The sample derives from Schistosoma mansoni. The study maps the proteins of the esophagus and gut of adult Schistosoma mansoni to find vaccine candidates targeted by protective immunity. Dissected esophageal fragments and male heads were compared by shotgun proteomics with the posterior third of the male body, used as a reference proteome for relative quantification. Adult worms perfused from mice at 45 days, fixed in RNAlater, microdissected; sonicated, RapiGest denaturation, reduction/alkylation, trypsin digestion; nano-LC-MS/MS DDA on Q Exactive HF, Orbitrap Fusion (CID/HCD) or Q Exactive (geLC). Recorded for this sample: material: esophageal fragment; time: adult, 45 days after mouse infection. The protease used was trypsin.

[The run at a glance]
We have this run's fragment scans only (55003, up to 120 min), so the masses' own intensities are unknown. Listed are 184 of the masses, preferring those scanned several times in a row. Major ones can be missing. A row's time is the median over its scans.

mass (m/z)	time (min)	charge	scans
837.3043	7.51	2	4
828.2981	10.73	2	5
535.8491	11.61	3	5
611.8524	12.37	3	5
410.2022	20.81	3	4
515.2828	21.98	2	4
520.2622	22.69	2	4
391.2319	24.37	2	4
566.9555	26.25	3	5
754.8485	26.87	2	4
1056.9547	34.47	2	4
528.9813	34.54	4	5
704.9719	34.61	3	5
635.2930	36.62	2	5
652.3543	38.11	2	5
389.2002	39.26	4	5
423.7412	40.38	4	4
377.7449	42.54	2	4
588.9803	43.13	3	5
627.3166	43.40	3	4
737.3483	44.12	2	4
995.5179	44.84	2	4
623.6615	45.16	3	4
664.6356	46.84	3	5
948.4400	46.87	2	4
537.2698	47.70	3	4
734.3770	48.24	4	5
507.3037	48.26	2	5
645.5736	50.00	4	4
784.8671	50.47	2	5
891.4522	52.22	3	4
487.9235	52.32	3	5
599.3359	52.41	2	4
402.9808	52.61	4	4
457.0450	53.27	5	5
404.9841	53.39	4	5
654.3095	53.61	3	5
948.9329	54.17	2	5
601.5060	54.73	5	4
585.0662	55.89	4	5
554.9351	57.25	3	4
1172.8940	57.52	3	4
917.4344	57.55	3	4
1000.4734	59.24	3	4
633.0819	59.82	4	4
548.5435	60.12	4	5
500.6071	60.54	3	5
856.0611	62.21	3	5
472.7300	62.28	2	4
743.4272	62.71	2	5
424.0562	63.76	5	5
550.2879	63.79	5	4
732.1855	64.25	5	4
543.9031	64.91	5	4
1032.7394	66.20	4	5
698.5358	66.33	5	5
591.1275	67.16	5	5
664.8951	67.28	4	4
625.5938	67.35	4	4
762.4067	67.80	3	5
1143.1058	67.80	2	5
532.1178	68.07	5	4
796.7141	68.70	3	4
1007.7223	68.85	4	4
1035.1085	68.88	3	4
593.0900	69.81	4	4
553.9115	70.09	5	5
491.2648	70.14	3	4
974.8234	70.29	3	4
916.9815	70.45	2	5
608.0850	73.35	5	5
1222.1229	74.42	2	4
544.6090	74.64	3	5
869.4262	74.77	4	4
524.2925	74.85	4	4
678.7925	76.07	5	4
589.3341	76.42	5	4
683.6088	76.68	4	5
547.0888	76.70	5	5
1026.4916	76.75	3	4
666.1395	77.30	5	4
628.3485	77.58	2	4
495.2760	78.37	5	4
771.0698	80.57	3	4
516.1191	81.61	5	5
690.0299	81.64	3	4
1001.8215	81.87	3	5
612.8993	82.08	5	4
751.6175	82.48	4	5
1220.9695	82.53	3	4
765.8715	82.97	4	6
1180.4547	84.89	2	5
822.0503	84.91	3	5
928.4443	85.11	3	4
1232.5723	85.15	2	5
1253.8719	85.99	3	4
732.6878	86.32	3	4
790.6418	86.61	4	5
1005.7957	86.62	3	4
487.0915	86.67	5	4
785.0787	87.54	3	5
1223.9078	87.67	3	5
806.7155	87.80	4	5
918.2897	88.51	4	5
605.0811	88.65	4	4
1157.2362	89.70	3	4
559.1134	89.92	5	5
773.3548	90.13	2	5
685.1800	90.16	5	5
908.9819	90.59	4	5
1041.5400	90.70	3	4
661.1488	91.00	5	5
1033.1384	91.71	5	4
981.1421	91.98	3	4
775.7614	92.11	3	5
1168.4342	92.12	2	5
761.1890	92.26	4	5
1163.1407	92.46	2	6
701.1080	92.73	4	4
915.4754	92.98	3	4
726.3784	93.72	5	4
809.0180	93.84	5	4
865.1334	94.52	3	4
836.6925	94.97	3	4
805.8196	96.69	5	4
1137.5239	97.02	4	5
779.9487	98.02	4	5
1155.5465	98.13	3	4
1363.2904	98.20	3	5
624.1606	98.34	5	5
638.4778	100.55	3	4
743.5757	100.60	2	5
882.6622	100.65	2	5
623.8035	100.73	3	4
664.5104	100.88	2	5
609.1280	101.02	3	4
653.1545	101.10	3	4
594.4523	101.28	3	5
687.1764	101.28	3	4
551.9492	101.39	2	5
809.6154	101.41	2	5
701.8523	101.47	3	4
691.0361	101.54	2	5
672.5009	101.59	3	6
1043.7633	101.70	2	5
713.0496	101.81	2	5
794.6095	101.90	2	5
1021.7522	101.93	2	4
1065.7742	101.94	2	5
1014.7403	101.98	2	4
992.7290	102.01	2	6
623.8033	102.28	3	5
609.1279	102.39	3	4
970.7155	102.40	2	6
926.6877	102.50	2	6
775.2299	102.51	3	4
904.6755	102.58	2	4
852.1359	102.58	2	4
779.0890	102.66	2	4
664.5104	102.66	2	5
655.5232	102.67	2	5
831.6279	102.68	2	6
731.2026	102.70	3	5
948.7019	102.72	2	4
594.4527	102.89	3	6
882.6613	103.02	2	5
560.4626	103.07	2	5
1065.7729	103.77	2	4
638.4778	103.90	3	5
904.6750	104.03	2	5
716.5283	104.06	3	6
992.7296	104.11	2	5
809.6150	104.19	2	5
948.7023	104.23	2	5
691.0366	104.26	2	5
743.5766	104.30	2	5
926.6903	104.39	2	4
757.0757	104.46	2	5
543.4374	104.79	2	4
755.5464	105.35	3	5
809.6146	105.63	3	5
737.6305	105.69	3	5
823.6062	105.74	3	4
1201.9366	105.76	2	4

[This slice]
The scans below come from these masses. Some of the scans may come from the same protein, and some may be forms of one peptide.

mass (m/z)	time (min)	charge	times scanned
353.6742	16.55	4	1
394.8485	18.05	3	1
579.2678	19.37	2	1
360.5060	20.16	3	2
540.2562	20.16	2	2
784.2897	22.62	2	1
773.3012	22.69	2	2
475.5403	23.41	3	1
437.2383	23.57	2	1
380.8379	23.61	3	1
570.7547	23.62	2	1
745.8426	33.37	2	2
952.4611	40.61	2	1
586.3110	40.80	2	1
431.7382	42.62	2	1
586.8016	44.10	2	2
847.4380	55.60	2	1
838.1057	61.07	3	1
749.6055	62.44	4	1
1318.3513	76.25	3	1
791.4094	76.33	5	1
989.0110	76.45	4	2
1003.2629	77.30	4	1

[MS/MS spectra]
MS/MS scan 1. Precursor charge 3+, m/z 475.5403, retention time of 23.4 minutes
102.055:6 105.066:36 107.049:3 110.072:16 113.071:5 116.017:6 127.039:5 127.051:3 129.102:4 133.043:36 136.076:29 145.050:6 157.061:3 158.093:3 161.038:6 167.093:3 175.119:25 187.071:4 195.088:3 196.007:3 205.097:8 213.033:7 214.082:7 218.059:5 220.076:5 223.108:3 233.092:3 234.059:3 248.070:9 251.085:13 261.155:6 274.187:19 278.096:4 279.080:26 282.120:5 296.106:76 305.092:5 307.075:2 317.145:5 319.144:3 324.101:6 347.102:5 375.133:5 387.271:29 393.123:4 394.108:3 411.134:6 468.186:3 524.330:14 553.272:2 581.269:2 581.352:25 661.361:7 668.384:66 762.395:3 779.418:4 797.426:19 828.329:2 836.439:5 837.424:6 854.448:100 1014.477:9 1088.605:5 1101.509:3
Best candidate: C[Carbamidomethyl]YSC[Carbamidomethyl]GESGHIVR
Certainty: 99%
Annotation:
- 102.055: imm. E
- 110.072: imm. H
- 133.043: a1
- 136.076: imm. Y
- 158.093: y1-NH3
- 167.093: int. GH-CO
- 175.119: y1
- 187.071: int. GE
- 195.088: int. GH
- 218.059: int. C[Carbamidomethyl]G
- 220.076: int. SC[Carbamidomethyl]-CO
- 248.070: int. SC[Carbamidomethyl]
- 274.187: y2
- 282.120: int. SGH
- 296.106: a2
- 305.092: int. SC[Carbamidomethyl]G
- 324.101: b2
- 347.102: int. C[Carbamidomethyl]GE
- 387.271: y3
- 393.123: b3-H2O
- 411.134: b3
- 524.330: y4
- 581.352: y5
- 668.384: y6
- 779.418: y7-H2O
- 797.426: y7
- 836.439: y8-H2O
- 837.424: y8-NH3
- 854.448: y8
- 1014.477: y9
- 1101.509: y10

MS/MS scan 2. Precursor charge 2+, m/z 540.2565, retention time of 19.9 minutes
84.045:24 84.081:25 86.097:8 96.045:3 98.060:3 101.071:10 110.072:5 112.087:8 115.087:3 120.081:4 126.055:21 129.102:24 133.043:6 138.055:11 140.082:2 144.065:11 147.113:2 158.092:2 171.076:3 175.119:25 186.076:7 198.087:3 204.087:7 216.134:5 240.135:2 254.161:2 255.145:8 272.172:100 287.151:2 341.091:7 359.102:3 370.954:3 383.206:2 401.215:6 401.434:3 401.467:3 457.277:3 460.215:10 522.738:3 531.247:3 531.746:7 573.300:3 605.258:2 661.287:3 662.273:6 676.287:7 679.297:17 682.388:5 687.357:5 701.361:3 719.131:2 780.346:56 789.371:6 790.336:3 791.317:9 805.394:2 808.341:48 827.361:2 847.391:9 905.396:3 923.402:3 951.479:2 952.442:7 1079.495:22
Best candidate: QSC[Carbamidomethyl]FREPR
Certainty: 90%
Annotation:
- 84.045: imm. E-H2O
- 101.071: a1
- 112.087: imm. R-NH3
- 120.081: imm. F
- 133.043: imm. C(cam)
- 158.092: y1-NH3
- 175.119: y1
- 198.087: b2-H2O
- 254.161: y2-H2O
- 255.145: y2-NH3
- 272.172: y2
- 359.102: b3-NH3
- 383.206: y3-H2O
- 401.215: y3
- 531.247: prec-H2O 2+
- 531.746: prec-NH3 2+
- 661.287: b5-H2O
- 662.273: b5-NH3
- 679.297: b5
- 687.357: y5-NH3
- 780.346: a6
- 790.336: b6-H2O
- 791.317: b6-NH3
- 808.341: b6
- 847.391: y6-NH3
- 905.396: b7

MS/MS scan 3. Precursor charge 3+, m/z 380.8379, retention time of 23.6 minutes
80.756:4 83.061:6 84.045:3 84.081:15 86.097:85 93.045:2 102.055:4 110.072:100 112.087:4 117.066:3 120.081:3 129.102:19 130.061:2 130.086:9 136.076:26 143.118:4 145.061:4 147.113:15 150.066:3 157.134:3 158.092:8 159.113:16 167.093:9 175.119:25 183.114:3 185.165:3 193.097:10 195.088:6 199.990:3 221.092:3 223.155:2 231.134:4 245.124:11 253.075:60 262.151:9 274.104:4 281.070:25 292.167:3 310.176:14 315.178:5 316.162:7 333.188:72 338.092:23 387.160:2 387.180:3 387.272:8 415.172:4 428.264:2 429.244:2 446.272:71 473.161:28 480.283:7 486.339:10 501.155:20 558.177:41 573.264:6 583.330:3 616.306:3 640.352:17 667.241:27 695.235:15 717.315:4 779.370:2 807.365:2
Best candidate: C[Pyro-carbamidomethyl]HGYGHIASR
Certainty: 75%
Other contenders: other - 25%
Annotation:
- 86.097: imm. L/I
- 110.072: imm. H
- 112.087: imm. R-NH3
- 136.076: imm. Y
- 158.092: y1-NH3
- 167.093: int. HG-CO
- 175.119: y1
- 193.097: int. GY-CO
- 195.088: int. HG
- 221.092: int. GY
- 245.124: y2-NH3
- 253.075: a2
- 262.151: y2
- 281.070: b2
- 292.167: y5 2+
- 315.178: y3-H2O
- 316.162: y3-NH3
- 333.188: y3
- 338.092: b3
- 415.172: int. HGYG
- 428.264: y4-H2O
- 429.244: y4-NH3
- 446.272: y4
- 473.161: a4
- 501.155: b4
- 558.177: b5
- 583.330: y5
- 640.352: y6
- 667.241: a6
- 695.235: b6

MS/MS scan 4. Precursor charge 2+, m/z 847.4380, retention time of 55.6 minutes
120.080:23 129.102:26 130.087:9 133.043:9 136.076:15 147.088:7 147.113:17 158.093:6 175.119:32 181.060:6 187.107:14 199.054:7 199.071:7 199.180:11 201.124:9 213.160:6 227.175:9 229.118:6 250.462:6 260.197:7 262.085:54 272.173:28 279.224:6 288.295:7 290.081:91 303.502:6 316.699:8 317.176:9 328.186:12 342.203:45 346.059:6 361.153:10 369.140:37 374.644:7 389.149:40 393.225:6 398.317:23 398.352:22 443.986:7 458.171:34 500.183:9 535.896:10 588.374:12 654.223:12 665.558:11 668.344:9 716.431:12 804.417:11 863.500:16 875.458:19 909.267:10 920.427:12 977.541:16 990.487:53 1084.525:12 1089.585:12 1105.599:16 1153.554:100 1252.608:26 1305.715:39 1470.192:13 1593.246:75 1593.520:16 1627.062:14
Best candidate: C[Carbamidomethyl]EVSIQNFQSQIIK
Certainty: 90%
Annotation:
- 120.080: imm. F
- 129.102: y1-H2O
- 130.087: y1-NH3
- 133.043: a1
- 147.113: y1
- 260.197: y2
- 262.085: a2
- 290.081: b2
- 361.153: a3
- 389.149: b3
- 458.171: b4-H2O
- 588.374: y5
- 716.431: y6
- 863.500: y7
- 977.541: y8
- 1105.599: y9
- 1305.715: y11

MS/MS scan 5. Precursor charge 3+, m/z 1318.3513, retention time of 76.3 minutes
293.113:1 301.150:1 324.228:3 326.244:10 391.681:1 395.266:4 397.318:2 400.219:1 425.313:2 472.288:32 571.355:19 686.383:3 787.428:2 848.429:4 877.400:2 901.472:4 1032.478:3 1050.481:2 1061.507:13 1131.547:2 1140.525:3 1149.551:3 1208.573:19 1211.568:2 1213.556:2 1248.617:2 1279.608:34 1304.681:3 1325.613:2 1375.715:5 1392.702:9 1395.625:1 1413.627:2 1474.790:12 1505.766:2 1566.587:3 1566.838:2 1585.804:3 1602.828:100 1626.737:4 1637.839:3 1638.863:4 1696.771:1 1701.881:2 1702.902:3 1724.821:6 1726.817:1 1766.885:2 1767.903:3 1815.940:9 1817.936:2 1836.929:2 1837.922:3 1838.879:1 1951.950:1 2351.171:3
Best candidate: LLVVSDPLSDHQAVYEANSVNVPLIAFC[Carbamidomethyl]NTDVPLSR
Certainty: 90%
Annotation:
- 293.113: int. YE
- 301.150: int. NSV
- 324.228: int. PLI
- 326.244: b3
- 395.266: int. PLIA
- 397.318: a4
- 400.219: int. SVNV
- 425.313: b4
- 472.288: y4
- 571.355: y5
- 686.383: y6
- 787.428: y7
- 901.472: y8
- 1061.507: y9
- 1208.573: y10
- 1279.608: y11
- 1304.681: b12
- 1375.715: b13
- 1392.702: y12
- 1474.790: b14
- 1505.766: y13
- 1585.804: y14-NH3
- 1602.828: y14
- 1637.839: b15
- 1701.881: y15
- 1766.885: b16
- 1767.903: b16 isotope
- 1815.940: y16
- 1837.922: b17
- 2351.171: b22

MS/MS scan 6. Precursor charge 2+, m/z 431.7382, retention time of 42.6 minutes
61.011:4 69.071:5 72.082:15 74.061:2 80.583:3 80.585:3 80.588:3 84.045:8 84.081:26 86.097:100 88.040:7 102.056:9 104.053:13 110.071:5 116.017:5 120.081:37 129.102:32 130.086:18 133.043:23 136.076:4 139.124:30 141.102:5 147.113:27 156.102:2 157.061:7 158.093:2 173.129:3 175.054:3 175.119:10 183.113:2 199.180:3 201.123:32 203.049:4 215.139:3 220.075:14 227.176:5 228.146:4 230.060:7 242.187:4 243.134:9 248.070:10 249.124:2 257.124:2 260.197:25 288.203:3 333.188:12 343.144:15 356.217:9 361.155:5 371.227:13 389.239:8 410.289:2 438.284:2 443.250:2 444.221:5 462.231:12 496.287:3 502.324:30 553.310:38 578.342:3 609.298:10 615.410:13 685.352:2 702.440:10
Best candidate: C[Carbamidomethyl]SILELK
Certainty: 99%
Annotation:
- 84.045: imm. E-H2O
- 84.081: imm. K-NH3
- 86.097: imm. L/I
- 102.056: imm. E
- 129.102: y1-H2O
- 130.086: y1-NH3
- 133.043: a1
- 147.113: y1
- 173.129: int. SI-CO
- 183.113: int. SI-H2O
- 199.180: int. IL-CO
- 201.123: int. SI
- 215.139: int. LE-CO
- 220.075: a2
- 227.176: int. IL
- 230.060: b2-H2O
- 242.187: y2-H2O
- 243.134: int. LE
- 248.070: b2
- 260.197: y2
- 343.144: b3-H2O
- 356.217: int. ILE
- 361.155: b3
- 371.227: y3-H2O
- 389.239: y3
- 443.250: int. SILE
- 502.324: y4
- 615.410: y5
- 702.440: y6
Further peaks fit a co-eluting peptide: RAPIDMFEGTR [z=3] - y1 175.119, b2 228.146, y3 333.188, b4 438.284, y4 462.231, b5 553.310, y5 609.298

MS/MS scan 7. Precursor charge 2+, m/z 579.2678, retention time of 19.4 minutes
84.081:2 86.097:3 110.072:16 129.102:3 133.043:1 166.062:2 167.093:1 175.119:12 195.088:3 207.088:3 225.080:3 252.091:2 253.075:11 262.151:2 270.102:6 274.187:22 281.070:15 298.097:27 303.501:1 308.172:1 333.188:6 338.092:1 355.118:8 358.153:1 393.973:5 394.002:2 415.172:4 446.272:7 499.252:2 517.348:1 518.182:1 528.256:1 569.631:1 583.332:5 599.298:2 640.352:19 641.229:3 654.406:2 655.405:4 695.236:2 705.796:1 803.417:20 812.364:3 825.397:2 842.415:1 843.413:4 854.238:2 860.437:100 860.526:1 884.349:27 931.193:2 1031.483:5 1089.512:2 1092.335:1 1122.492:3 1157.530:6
Best candidate: C[Carbamidomethyl]HGYGHIASR
Certainty: 99%
Annotation:
- 86.097: imm. L/I
- 110.072: imm. H
- 133.043: a1
- 167.093: int. HG-CO
- 175.119: y1
- 195.088: int. HG
- 262.151: y2
- 270.102: a2
- 298.097: b2
- 308.172: int. GHI
- 333.188: y3
- 355.118: b3
- 358.153: int. HGY
- 415.172: int. HGYG
- 446.272: y4
- 499.252: y9 2+
- 518.182: b4
- 583.332: y5
- 640.352: y6
- 803.417: y7
- 843.413: y8-NH3
- 860.437: y8
- 1157.530: prec

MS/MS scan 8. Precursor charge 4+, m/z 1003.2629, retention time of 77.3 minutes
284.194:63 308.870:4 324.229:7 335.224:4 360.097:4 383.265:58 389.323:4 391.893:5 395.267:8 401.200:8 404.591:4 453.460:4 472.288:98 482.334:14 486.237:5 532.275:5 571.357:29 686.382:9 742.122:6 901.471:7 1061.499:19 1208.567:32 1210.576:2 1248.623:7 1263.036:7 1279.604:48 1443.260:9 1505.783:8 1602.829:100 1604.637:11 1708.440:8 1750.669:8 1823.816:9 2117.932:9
Best candidate: [Carbamidomethyl]-LLVVSDPLSDHQAVYEANSVNVPLIAFC[Carbamidomethyl]NTDVPLSR
Certainty: 40%
Other contenders: other - 60%
Annotation:
- 284.194: b2
- 324.229: int. PLI
- 383.265: b3
- 395.267: int. PLIA
- 401.200: int. VVSD
- 472.288: y4
- 482.334: b4
- 571.357: y5
- 686.382: y6
- 901.471: y8
- 1061.499: y9
- 1208.567: y10
- 1279.604: y11
- 1505.783: y13
- 1602.829: y14

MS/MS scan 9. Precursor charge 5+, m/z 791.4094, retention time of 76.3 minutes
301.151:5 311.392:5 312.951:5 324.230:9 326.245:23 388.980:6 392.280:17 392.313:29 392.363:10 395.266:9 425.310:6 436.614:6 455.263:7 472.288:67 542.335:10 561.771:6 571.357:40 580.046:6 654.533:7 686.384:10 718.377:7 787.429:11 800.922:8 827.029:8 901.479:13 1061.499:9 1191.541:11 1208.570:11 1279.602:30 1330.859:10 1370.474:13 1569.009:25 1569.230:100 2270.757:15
The same neutral mass as scan 5, at another charge and at about the same time. Shared peaks include scan 5's y4, y5, y6, y7, y8, y9, y10 and y11.
Best candidate: LLVVSDPLSDHQAVYEANSVNVPLIAFC[Carbamidomethyl]NTDVPLSR
Certainty: 90%
Annotation:
- 301.151: int. NSV
- 324.230: int. PLI
- 326.245: b3
- 395.266: int. PLIA
- 425.310: b4
- 455.263: y4-NH3
- 472.288: y4
- 542.335: int. PLIAF
- 571.357: y5
- 686.384: y6
- 787.429: y7
- 901.479: y8
- 1061.499: y9
- 1191.541: y10-NH3
- 1208.570: y10
- 1279.602: y11

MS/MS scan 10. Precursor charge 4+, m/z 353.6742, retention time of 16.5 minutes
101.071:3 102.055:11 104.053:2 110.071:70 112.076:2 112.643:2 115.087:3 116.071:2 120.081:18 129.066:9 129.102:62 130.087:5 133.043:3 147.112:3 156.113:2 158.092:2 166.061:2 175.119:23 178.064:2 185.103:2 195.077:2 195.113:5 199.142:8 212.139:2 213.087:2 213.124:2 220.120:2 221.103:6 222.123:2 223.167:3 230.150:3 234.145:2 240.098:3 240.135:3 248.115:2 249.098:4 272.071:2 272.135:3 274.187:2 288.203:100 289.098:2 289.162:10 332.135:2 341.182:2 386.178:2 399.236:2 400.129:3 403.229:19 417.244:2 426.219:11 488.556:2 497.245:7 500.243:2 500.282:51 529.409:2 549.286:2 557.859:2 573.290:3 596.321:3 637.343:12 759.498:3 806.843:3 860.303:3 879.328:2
Best candidate: TKEQC[Carbamidomethyl]QHPDLR
Certainty: 99%
Annotation:
- 101.071: imm. Q
- 102.055: imm. E
- 110.071: imm. H
- 133.043: imm. C(cam)
- 158.092: y1-NH3
- 175.119: y1
- 212.139: b2-H2O
- 213.087: int. PD
- 213.124: b2-NH3
- 230.150: b2
- 288.203: y2
- 289.098: int. QC[Carbamidomethyl]
- 341.182: b3-H2O
- 403.229: y3
- 500.282: y4
- 637.343: y5

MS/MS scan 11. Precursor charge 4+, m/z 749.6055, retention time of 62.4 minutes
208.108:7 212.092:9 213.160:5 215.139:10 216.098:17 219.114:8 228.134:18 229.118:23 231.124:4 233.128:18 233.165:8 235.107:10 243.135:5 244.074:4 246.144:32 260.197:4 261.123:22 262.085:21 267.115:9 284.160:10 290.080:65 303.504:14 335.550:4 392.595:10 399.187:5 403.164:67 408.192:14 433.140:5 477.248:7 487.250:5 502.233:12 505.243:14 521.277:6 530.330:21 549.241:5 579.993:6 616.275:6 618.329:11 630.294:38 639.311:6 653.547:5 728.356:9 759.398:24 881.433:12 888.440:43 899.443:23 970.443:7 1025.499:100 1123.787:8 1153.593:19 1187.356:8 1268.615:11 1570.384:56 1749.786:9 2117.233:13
Best candidate: C[Carbamidomethyl]ELVQPPYFIYMGEDKHENDELIR
Certainty: 90%
Annotation:
- 213.160: int. LV
- 215.139: int. EL-CO
- 228.134: int. VQ
- 233.128: int. PY-CO
- 243.135: int. EL
- 261.123: int. PY
- 262.085: a2
- 290.080: b2
- 403.164: b3
- 408.192: int. PYF
- 433.140: int. MGED
- 502.233: b4
- 505.243: int. PPYF
- 521.277: int. PYFI
- 530.330: y4
- 618.329: int. PPYFI
- 630.294: b5
- 759.398: y6
- 888.440: y7
- 1025.499: y8
- 1153.593: y9
- 1268.615: y10

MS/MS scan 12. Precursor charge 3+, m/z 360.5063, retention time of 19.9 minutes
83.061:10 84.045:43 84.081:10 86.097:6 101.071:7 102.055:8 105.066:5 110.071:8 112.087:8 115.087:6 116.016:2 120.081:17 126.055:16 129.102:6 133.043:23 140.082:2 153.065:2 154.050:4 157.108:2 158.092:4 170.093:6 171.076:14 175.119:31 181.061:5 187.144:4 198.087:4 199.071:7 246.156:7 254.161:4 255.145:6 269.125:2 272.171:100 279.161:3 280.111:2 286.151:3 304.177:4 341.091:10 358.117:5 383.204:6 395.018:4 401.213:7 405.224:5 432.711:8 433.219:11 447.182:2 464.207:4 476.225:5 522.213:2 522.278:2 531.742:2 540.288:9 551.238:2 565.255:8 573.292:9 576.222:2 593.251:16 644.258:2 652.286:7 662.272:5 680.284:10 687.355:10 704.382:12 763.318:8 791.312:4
The same neutral mass as scan 2, at another charge and at about the same time. Shared peaks include that scan's y1, y2 and y3.
Best candidate: QSC[Carbamidomethyl]FREPR
Certainty: 99%
Annotation:
- 84.045: imm. E-H2O
- 101.071: a1
- 102.055: imm. E
- 112.087: imm. R-NH3
- 120.081: imm. F
- 133.043: imm. C(cam)
- 157.108: y1-H2O
- 158.092: y1-NH3
- 175.119: y1
- 198.087: b2-H2O
- 199.071: b2-NH3
- 254.161: y2-H2O
- 255.145: y2-NH3
- 272.171: y2
- 279.161: y4 2+
- 286.151: int. RE
- 304.177: int. FR
- 358.117: b3-H2O
- 383.204: y3-H2O
- 401.213: y3
- 432.711: y6 2+
- 433.219: int. FRE
- 464.207: int. C[Carbamidomethyl]FR
- 476.225: y7 2+
- 540.288: y4-NH3
- 551.238: int. SC[Carbamidomethyl]FR
- 593.251: int. C[Carbamidomethyl]FRE
- 662.272: b5-NH3
- 687.355: y5-NH3
- 704.382: y5
- 791.312: b6-NH3

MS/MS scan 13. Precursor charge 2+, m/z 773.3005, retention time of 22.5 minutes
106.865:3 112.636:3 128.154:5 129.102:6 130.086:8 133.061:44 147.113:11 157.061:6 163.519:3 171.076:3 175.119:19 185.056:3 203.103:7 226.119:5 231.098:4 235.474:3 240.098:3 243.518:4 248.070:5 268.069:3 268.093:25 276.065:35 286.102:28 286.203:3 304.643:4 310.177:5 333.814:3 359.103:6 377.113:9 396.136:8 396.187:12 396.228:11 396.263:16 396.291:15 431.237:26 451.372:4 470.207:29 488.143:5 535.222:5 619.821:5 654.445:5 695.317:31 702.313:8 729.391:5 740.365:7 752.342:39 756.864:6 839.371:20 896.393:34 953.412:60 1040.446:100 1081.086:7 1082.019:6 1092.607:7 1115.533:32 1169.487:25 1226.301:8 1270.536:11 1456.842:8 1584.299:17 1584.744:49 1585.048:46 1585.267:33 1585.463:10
Best candidate: DC[Carbamidomethyl]TESGGSGPQC[Carbamidomethyl]YK
Certainty: 99%
Annotation:
- 129.102: y1-H2O
- 130.086: y1-NH3
- 147.113: y1
- 203.103: int. TE-CO
- 226.119: int. PQ
- 231.098: int. TE
- 248.070: a2
- 276.065: b2
- 310.177: y2
- 359.103: b3-H2O
- 377.113: b3
- 470.207: y3
- 488.143: b4-H2O
- 695.317: y5
- 752.342: y6
- 839.371: y7
- 896.393: y8
- 953.412: y9
- 1040.446: y10
- 1169.487: y11
- 1270.536: y12

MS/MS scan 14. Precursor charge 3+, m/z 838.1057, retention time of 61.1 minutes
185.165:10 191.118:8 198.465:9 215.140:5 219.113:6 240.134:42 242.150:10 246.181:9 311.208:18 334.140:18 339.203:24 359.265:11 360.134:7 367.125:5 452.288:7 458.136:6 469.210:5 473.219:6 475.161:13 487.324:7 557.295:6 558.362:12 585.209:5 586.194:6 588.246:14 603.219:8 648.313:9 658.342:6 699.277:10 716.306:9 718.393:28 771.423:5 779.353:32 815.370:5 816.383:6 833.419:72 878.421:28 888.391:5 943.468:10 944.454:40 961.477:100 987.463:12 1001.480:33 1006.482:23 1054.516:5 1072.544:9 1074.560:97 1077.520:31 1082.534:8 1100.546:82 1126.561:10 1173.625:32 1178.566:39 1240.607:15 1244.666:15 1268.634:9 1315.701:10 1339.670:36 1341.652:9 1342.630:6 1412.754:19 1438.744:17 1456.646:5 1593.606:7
Best candidate: LKEGETLDDVPAAVIQDC[Carbamidomethyl]AQLVK
Certainty: 99%
Annotation:
- 215.140: int. TL
- 240.134: int. PAA
- 242.150: int. IQ
- 246.181: y2
- 339.203: int. VPAA
- 359.265: y3
- 360.134: int. C[Carbamidomethyl]AQ
- 452.288: int. PAAVI
- 473.219: int. C[Carbamidomethyl]AQL
- 475.161: int. QDC[Carbamidomethyl]A
- 487.324: y4
- 557.295: b5
- 558.362: y5
- 658.342: b6
- 718.393: y6
- 771.423: b7
- 833.419: y7
- 943.468: y8-H2O
- 944.454: y8-NH3
- 961.477: y8
- 1001.480: b9
- 1074.560: y9
- 1077.520: b20 2+
- 1082.534: b10-H2O
- 1100.546: b10
- 1173.625: y10
- 1244.666: y11
- 1268.634: b12
- 1315.701: y12
- 1339.670: b13
- 1412.754: y13
- 1438.744: b14

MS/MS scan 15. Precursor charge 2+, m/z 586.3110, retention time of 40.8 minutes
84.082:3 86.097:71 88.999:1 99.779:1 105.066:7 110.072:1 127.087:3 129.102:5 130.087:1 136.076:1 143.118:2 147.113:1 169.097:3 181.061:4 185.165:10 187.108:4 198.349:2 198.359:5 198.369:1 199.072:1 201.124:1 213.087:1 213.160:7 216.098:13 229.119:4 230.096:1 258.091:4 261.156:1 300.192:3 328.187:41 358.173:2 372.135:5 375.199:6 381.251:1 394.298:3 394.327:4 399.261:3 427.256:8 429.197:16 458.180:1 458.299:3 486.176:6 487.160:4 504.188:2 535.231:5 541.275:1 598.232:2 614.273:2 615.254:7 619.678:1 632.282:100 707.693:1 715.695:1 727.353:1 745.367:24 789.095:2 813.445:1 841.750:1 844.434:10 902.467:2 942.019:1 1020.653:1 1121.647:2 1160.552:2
Best candidate: VDIVIPC[Carbamidomethyl]NNK
Certainty: 99%
Annotation:
- 84.082: imm. K-NH3
- 86.097: imm. L/I
- 129.102: y1-H2O
- 130.087: y1-NH3
- 147.113: y1
- 185.165: int. IV-CO
- 187.108: a2
- 201.124: int. DI-CO
- 213.160: int. IV
- 229.119: int. DI
- 230.096: int. PC[Carbamidomethyl]-CO
- 258.091: int. PC[Carbamidomethyl]
- 261.156: y2
- 300.192: a3
- 328.187: b3
- 358.173: y3-NH3
- 372.135: int. PC[Carbamidomethyl]N
- 375.199: y3
- 399.261: a4
- 427.256: b4
- 486.176: int. PC[Carbamidomethyl]NN
- 535.231: y4
- 615.254: y5-NH3
- 632.282: y5
- 745.367: y6
- 844.434: y7

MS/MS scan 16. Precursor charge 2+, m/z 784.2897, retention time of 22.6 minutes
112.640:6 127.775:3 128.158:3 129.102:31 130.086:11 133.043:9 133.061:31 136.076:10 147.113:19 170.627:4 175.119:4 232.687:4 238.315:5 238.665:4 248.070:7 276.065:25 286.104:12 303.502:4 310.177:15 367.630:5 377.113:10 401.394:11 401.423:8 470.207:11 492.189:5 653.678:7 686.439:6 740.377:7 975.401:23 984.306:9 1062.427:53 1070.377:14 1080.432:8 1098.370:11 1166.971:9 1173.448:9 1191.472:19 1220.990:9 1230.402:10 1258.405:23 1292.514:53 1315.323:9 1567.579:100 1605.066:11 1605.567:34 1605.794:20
Best candidate: unidentified

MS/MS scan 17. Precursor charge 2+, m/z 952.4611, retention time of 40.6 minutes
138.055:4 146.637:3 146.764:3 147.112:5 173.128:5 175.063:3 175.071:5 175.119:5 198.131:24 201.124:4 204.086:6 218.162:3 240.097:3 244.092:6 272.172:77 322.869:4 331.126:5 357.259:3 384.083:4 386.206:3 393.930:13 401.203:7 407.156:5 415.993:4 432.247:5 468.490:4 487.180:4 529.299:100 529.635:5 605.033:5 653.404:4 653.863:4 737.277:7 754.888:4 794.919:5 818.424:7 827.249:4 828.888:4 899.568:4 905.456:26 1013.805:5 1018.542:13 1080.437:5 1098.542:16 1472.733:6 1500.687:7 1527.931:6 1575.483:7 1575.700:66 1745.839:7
Best candidate: SSSSSSSYLLSSTTPPTSK
Certainty: 90%
Annotation:
- 147.112: y1
- 175.071: b2
- 244.092: b3-H2O
- 331.126: b4-H2O
- 432.247: y4
- 529.299: y5
- 818.424: y8
- 905.456: y9
- 1018.542: y10

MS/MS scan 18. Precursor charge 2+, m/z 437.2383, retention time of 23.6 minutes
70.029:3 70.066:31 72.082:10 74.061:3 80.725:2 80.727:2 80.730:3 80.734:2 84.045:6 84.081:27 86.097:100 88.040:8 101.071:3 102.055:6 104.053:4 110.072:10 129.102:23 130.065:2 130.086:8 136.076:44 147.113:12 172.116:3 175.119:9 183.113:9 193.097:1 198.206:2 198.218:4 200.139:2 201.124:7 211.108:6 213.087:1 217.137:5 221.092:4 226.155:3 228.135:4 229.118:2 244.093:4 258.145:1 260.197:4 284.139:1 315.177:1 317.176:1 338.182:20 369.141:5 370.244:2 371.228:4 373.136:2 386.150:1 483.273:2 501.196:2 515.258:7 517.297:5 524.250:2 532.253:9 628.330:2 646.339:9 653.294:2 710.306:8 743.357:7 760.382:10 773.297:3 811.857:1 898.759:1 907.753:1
Best candidate: LNEEQLK
Certainty: 99%
Annotation:
- 84.045: imm. E-H2O
- 84.081: imm. K-NH3
- 86.097: imm. L/I
- 101.071: imm. Q
- 102.055: imm. E
- 129.102: y1-H2O
- 130.086: y1-NH3
- 147.113: y1
- 200.139: a2
- 211.108: b2-NH3
- 228.135: b2
- 260.197: y2
- 370.244: y3-H2O
- 371.228: y3-NH3
- 373.136: int. NEE
- 501.196: int. NEEQ
- 517.297: y4
- 628.330: y5-H2O
- 646.339: y5
- 743.357: y6-NH3
- 760.382: y6

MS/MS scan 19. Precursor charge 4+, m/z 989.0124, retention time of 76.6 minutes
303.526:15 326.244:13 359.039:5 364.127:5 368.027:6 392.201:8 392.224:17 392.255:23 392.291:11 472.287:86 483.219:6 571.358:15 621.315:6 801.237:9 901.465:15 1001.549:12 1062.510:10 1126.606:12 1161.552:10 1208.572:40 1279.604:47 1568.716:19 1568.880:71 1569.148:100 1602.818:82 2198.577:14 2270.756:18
The same neutral mass as scan 9, at another charge and at about the same time. The peaks in common include that scan's b3, y4, y5, y8, y10 and y11.
Best candidate: LLVVSDPLSDHQAVYEANSVNVPLIAFC[Carbamidomethyl]NTDVPLSR
Certainty: 60%
Other contenders: other - 40%
Annotation:
- 326.244: b3
- 472.287: y4
- 571.358: y5
- 901.465: y8
- 1208.572: y10
- 1279.604: y11
- 1602.818: y14

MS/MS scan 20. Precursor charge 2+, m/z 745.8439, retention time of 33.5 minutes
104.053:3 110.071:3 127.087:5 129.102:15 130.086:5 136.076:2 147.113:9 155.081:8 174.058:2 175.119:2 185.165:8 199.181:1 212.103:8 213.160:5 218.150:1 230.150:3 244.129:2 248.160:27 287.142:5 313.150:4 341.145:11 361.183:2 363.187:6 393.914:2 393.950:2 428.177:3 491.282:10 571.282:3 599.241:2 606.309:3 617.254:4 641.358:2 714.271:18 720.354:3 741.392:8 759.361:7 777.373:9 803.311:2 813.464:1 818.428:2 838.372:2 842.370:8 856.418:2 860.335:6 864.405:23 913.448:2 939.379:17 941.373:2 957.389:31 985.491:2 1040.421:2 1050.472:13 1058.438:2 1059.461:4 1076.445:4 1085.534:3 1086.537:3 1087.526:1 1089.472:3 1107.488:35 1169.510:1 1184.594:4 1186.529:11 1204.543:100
Best candidate: [Acetyl]-MIPGGESGNDKDTK
Certainty: 99%
Annotation:
- 104.053: imm. M
- 127.087: int. PG-CO
- 129.102: y1-H2O
- 130.086: y1-NH3
- 147.113: y1
- 155.081: int. PG
- 174.058: b1
- 212.103: int. PGG
- 230.150: y2-H2O
- 244.129: int. DK
- 248.160: y2
- 287.142: b2
- 341.145: int. PGGE
- 363.187: y3
- 428.177: int. PGGES
- 491.282: y4
- 606.309: y5
- 720.354: y6
- 759.361: y7-H2O
- 777.373: y7
- 864.405: y8
- 1050.472: y10
- 1089.472: y11-H2O
- 1107.488: y11
- 1186.529: y12-H2O
- 1204.543: y12

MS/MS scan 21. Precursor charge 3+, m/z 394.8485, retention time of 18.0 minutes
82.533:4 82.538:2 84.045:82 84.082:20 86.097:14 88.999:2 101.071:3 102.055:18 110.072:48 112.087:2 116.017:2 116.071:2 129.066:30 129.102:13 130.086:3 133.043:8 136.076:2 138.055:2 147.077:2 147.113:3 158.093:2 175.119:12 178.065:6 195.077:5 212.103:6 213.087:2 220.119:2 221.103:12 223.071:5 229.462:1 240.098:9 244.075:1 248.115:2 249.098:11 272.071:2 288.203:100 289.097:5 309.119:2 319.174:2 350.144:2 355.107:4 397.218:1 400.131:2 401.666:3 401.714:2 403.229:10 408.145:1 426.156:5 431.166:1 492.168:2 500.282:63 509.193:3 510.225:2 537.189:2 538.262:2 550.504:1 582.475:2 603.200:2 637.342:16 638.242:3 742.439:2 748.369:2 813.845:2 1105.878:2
Against scan 10, this peptide measures about 229.14 Da lighter. Recurring here: scan 10's y1, y2, y3, y4 and y5.
Best candidate: EQC[Carbamidomethyl]QHPDLR
Certainty: 99%
Annotation:
- 84.045: imm. E-H2O
- 86.097: imm. L/I
- 101.071: imm. Q
- 102.055: a1
- 110.072: imm. H
- 112.087: imm. R-NH3
- 133.043: imm. C(cam)
- 158.093: y1-NH3
- 175.119: y1
- 213.087: int. PD
- 240.098: b2-H2O
- 288.203: y2
- 289.097: int. QC[Carbamidomethyl]
- 319.174: y5 2+
- 350.144: int. HPD
- 400.131: b3-H2O
- 403.229: y3
- 426.156: int. C[Carbamidomethyl]QH
- 500.282: y4
- 637.342: y5
- 748.369: y6-NH3

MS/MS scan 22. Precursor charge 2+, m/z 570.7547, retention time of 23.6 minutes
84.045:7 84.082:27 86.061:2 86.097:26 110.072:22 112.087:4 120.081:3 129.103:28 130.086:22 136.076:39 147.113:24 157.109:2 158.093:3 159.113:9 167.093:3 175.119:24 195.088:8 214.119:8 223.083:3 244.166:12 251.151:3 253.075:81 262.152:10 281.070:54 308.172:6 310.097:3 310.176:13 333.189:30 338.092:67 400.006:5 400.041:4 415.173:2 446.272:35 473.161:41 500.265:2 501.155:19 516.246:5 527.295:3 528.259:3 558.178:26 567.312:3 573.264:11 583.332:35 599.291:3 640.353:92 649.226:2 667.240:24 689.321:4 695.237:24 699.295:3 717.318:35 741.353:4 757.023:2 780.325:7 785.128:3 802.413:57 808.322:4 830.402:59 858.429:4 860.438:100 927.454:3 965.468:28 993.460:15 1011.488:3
Against scan 7, the neutral mass is about 17.03 Da lighter. The peaks in common include that scan's y1, y2, y3, y4, y5, y6 and y8. Shifted by that mass: scan 7's b2 to 281.070, b3 to 338.092, b4 to 501.155.
Best candidate: C[Pyro-carbamidomethyl]HGYGHIASR
Certainty: 75%
Other contenders: other - 25%
Annotation:
- 86.097: imm. L/I
- 110.072: imm. H
- 112.087: imm. R-NH3
- 136.076: imm. Y
- 157.109: y1-H2O
- 158.093: y1-NH3
- 167.093: int. HG-CO
- 175.119: y1
- 195.088: int. HG
- 251.151: int. HI
- 253.075: a2
- 262.152: y2
- 281.070: b2
- 308.172: int. GHI
- 310.097: a3
- 333.189: y3
- 338.092: b3
- 415.173: int. HGYG
- 446.272: y4
- 473.161: a4
- 501.155: b4
- 558.178: b5
- 583.332: y5
- 640.353: y6
- 667.240: a6
- 695.237: b6
- 780.325: a7
- 808.322: b7
- 860.438: y8

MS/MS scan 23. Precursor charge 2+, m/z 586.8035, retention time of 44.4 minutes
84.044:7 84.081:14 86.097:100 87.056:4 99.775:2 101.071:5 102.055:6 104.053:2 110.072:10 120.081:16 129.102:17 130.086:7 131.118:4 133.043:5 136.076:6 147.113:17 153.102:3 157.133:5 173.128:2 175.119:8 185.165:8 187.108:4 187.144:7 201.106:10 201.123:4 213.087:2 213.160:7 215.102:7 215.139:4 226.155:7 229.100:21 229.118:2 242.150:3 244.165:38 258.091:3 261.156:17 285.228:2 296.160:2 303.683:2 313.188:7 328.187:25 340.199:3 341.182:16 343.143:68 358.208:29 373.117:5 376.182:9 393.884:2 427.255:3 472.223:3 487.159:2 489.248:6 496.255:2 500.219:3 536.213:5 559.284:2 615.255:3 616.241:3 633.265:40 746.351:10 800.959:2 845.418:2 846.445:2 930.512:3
Relative to scan 15, the neutral mass is about 0.98 Da heavier. Shared peaks include that scan's b3, b4, y1 and y2. Moved by the same mass: scan 15's y3 to 376.182, y4 to 536.213, y5 to 633.265, y6 to 746.351, y7 to 845.418.
Best candidate: VDIVIPC[Carbamidomethyl]N[Deamidated]NK
Certainty: 90%
Other contenders: VDIVIPC[Carbamidomethyl]NN[Deamidated]K - 5%
The peaks do not settle the modification site.
Annotation under the best match:
- 84.081: imm. K-NH3
- 86.097: imm. L/I
- 87.056: imm. N
- 129.102: y1-H2O
- 130.086: y1-NH3
- 133.043: imm. C(cam)
- 147.113: y1
- 187.108: a2
- 215.102: b2
- 261.156: y2
- 328.187: b3
- 373.117: int. PC[Carbamidomethyl]N[Deamidated]
- 376.182: y3
- 427.255: b4
- 487.159: int. PC[Carbamidomethyl]N[Deamidated]N
- 536.213: y4
- 616.241: y5-NH3
- 633.265: y5
- 746.351: y6
- 845.418: y7

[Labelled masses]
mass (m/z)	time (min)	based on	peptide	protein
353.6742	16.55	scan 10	TKEQC[Carbamidomethyl]QHPDLR	Coiled-coil domain-containing protein 25 (A0A3Q0KDR2)
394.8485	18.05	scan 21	EQC[Carbamidomethyl]QHPDLR	Coiled-coil domain-containing protein 25 (A0A3Q0KDR2)
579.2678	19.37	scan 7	C[Carbamidomethyl]HGYGHIASR	Putative cellular nucleic acid binding protein (A0A3Q0KTT1)
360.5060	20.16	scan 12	QSC[Carbamidomethyl]FREPR	Small ribosomal subunit protein uS2 (A0A3Q0KTS6)
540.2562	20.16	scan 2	QSC[Carbamidomethyl]FREPR	Small ribosomal subunit protein uS2 (A0A3Q0KTS6)
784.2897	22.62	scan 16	no label	-
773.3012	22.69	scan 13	DC[Carbamidomethyl]TESGGSGPQC[Carbamidomethyl]YK	Putative cellular nucleic acid binding protein (A0A3Q0KTT1)
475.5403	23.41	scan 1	C[Carbamidomethyl]YSC[Carbamidomethyl]GESGHIVR	Putative cellular nucleic acid binding protein (A0A3Q0KTT1)
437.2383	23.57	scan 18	LNEEQLK	Putative programmed cell death (G4VNL4)
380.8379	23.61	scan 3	C[Pyro-carbamidomethyl]HGYGHIASR (uncertain)	Putative cellular nucleic acid binding protein (A0A3Q0KTT1), if the peptide is right
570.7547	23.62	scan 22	C[Pyro-carbamidomethyl]HGYGHIASR (uncertain)	Putative cellular nucleic acid binding protein (A0A3Q0KTT1), if the peptide is right
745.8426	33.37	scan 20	[Acetyl]-MIPGGESGNDKDTK	Putative programmed cell death (G4VNL4)
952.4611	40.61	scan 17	SSSSSSSYLLSSTTPPTSK	Rho-GAP domain-containing protein (A0A3Q0KNL3)
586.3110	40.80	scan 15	VDIVIPC[Carbamidomethyl]NNK	Small ribosomal subunit protein uS2 (A0A3Q0KTS6)
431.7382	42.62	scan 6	C[Carbamidomethyl]SILELK	Venom allergen-like protein 12 (Q1WIQ4)
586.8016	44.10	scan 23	VDIVIPC[Carbamidomethyl]N[Deamidated]NK (site uncertain)	Small ribosomal subunit protein uS2 (A0A3Q0KTS6)
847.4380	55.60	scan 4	C[Carbamidomethyl]EVSIQNFQSQIIK	UPF0587 protein (G4VMI8)
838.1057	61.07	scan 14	LKEGETLDDVPAAVIQDC[Carbamidomethyl]AQLVK	Coiled-coil domain-containing protein 25 (A0A3Q0KDR2)
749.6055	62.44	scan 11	C[Carbamidomethyl]ELVQPPYFIYMGEDKHENDELIR	Coiled-coil domain-containing protein 25 (A0A3Q0KDR2)
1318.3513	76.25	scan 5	LLVVSDPLSDHQAVYEANSVNVPLIAFC[Carbamidomethyl]NTDVPLSR	Small ribosomal subunit protein uS2 (A0A3Q0KTS6)
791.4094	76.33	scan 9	LLVVSDPLSDHQAVYEANSVNVPLIAFC[Carbamidomethyl]NTDVPLSR	Small ribosomal subunit protein uS2 (A0A3Q0KTS6)
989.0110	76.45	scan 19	LLVVSDPLSDHQAVYEANSVNVPLIAFC[Carbamidomethyl]NTDVPLSR (uncertain)	Small ribosomal subunit protein uS2 (A0A3Q0KTS6), if the peptide is right
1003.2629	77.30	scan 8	[Carbamidomethyl]-LLVVSDPLSDHQAVYEANSVNVPLIAFC[Carbamidomethyl]NTDVPLSR (only a guess)	Small ribosomal subunit protein uS2 (A0A3Q0KTS6), if the peptide is right

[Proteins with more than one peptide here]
- Scans 1, 7 and 13: 3 peptides of Putative cellular nucleic acid binding protein (A0A3Q0KTT1). These scans cover residues 116-127 and 150-173 of its 178 residues. Scans 3 and 22 may belong here too.
- Scans 2, 5, 9, 12, 15 and 23: 3 peptides of Small ribosomal subunit protein uS2 (A0A3Q0KTS6). These scans cover residues 113-166 of its 279 residues. Scans 8 and 19 may belong here too.
- Scans 10, 11, 14 and 21: 4 peptides of Coiled-coil domain-containing protein 25 (A0A3Q0KDR2). These scans cover residues 7-30, 53-75 and 135-145 of its 208 residues.
- Scans 18 and 20: 2 peptides of Putative programmed cell death (c8198_g8_i1, G4VNL4). These scans cover residues 1-14 and 74-80 of its 112 residues.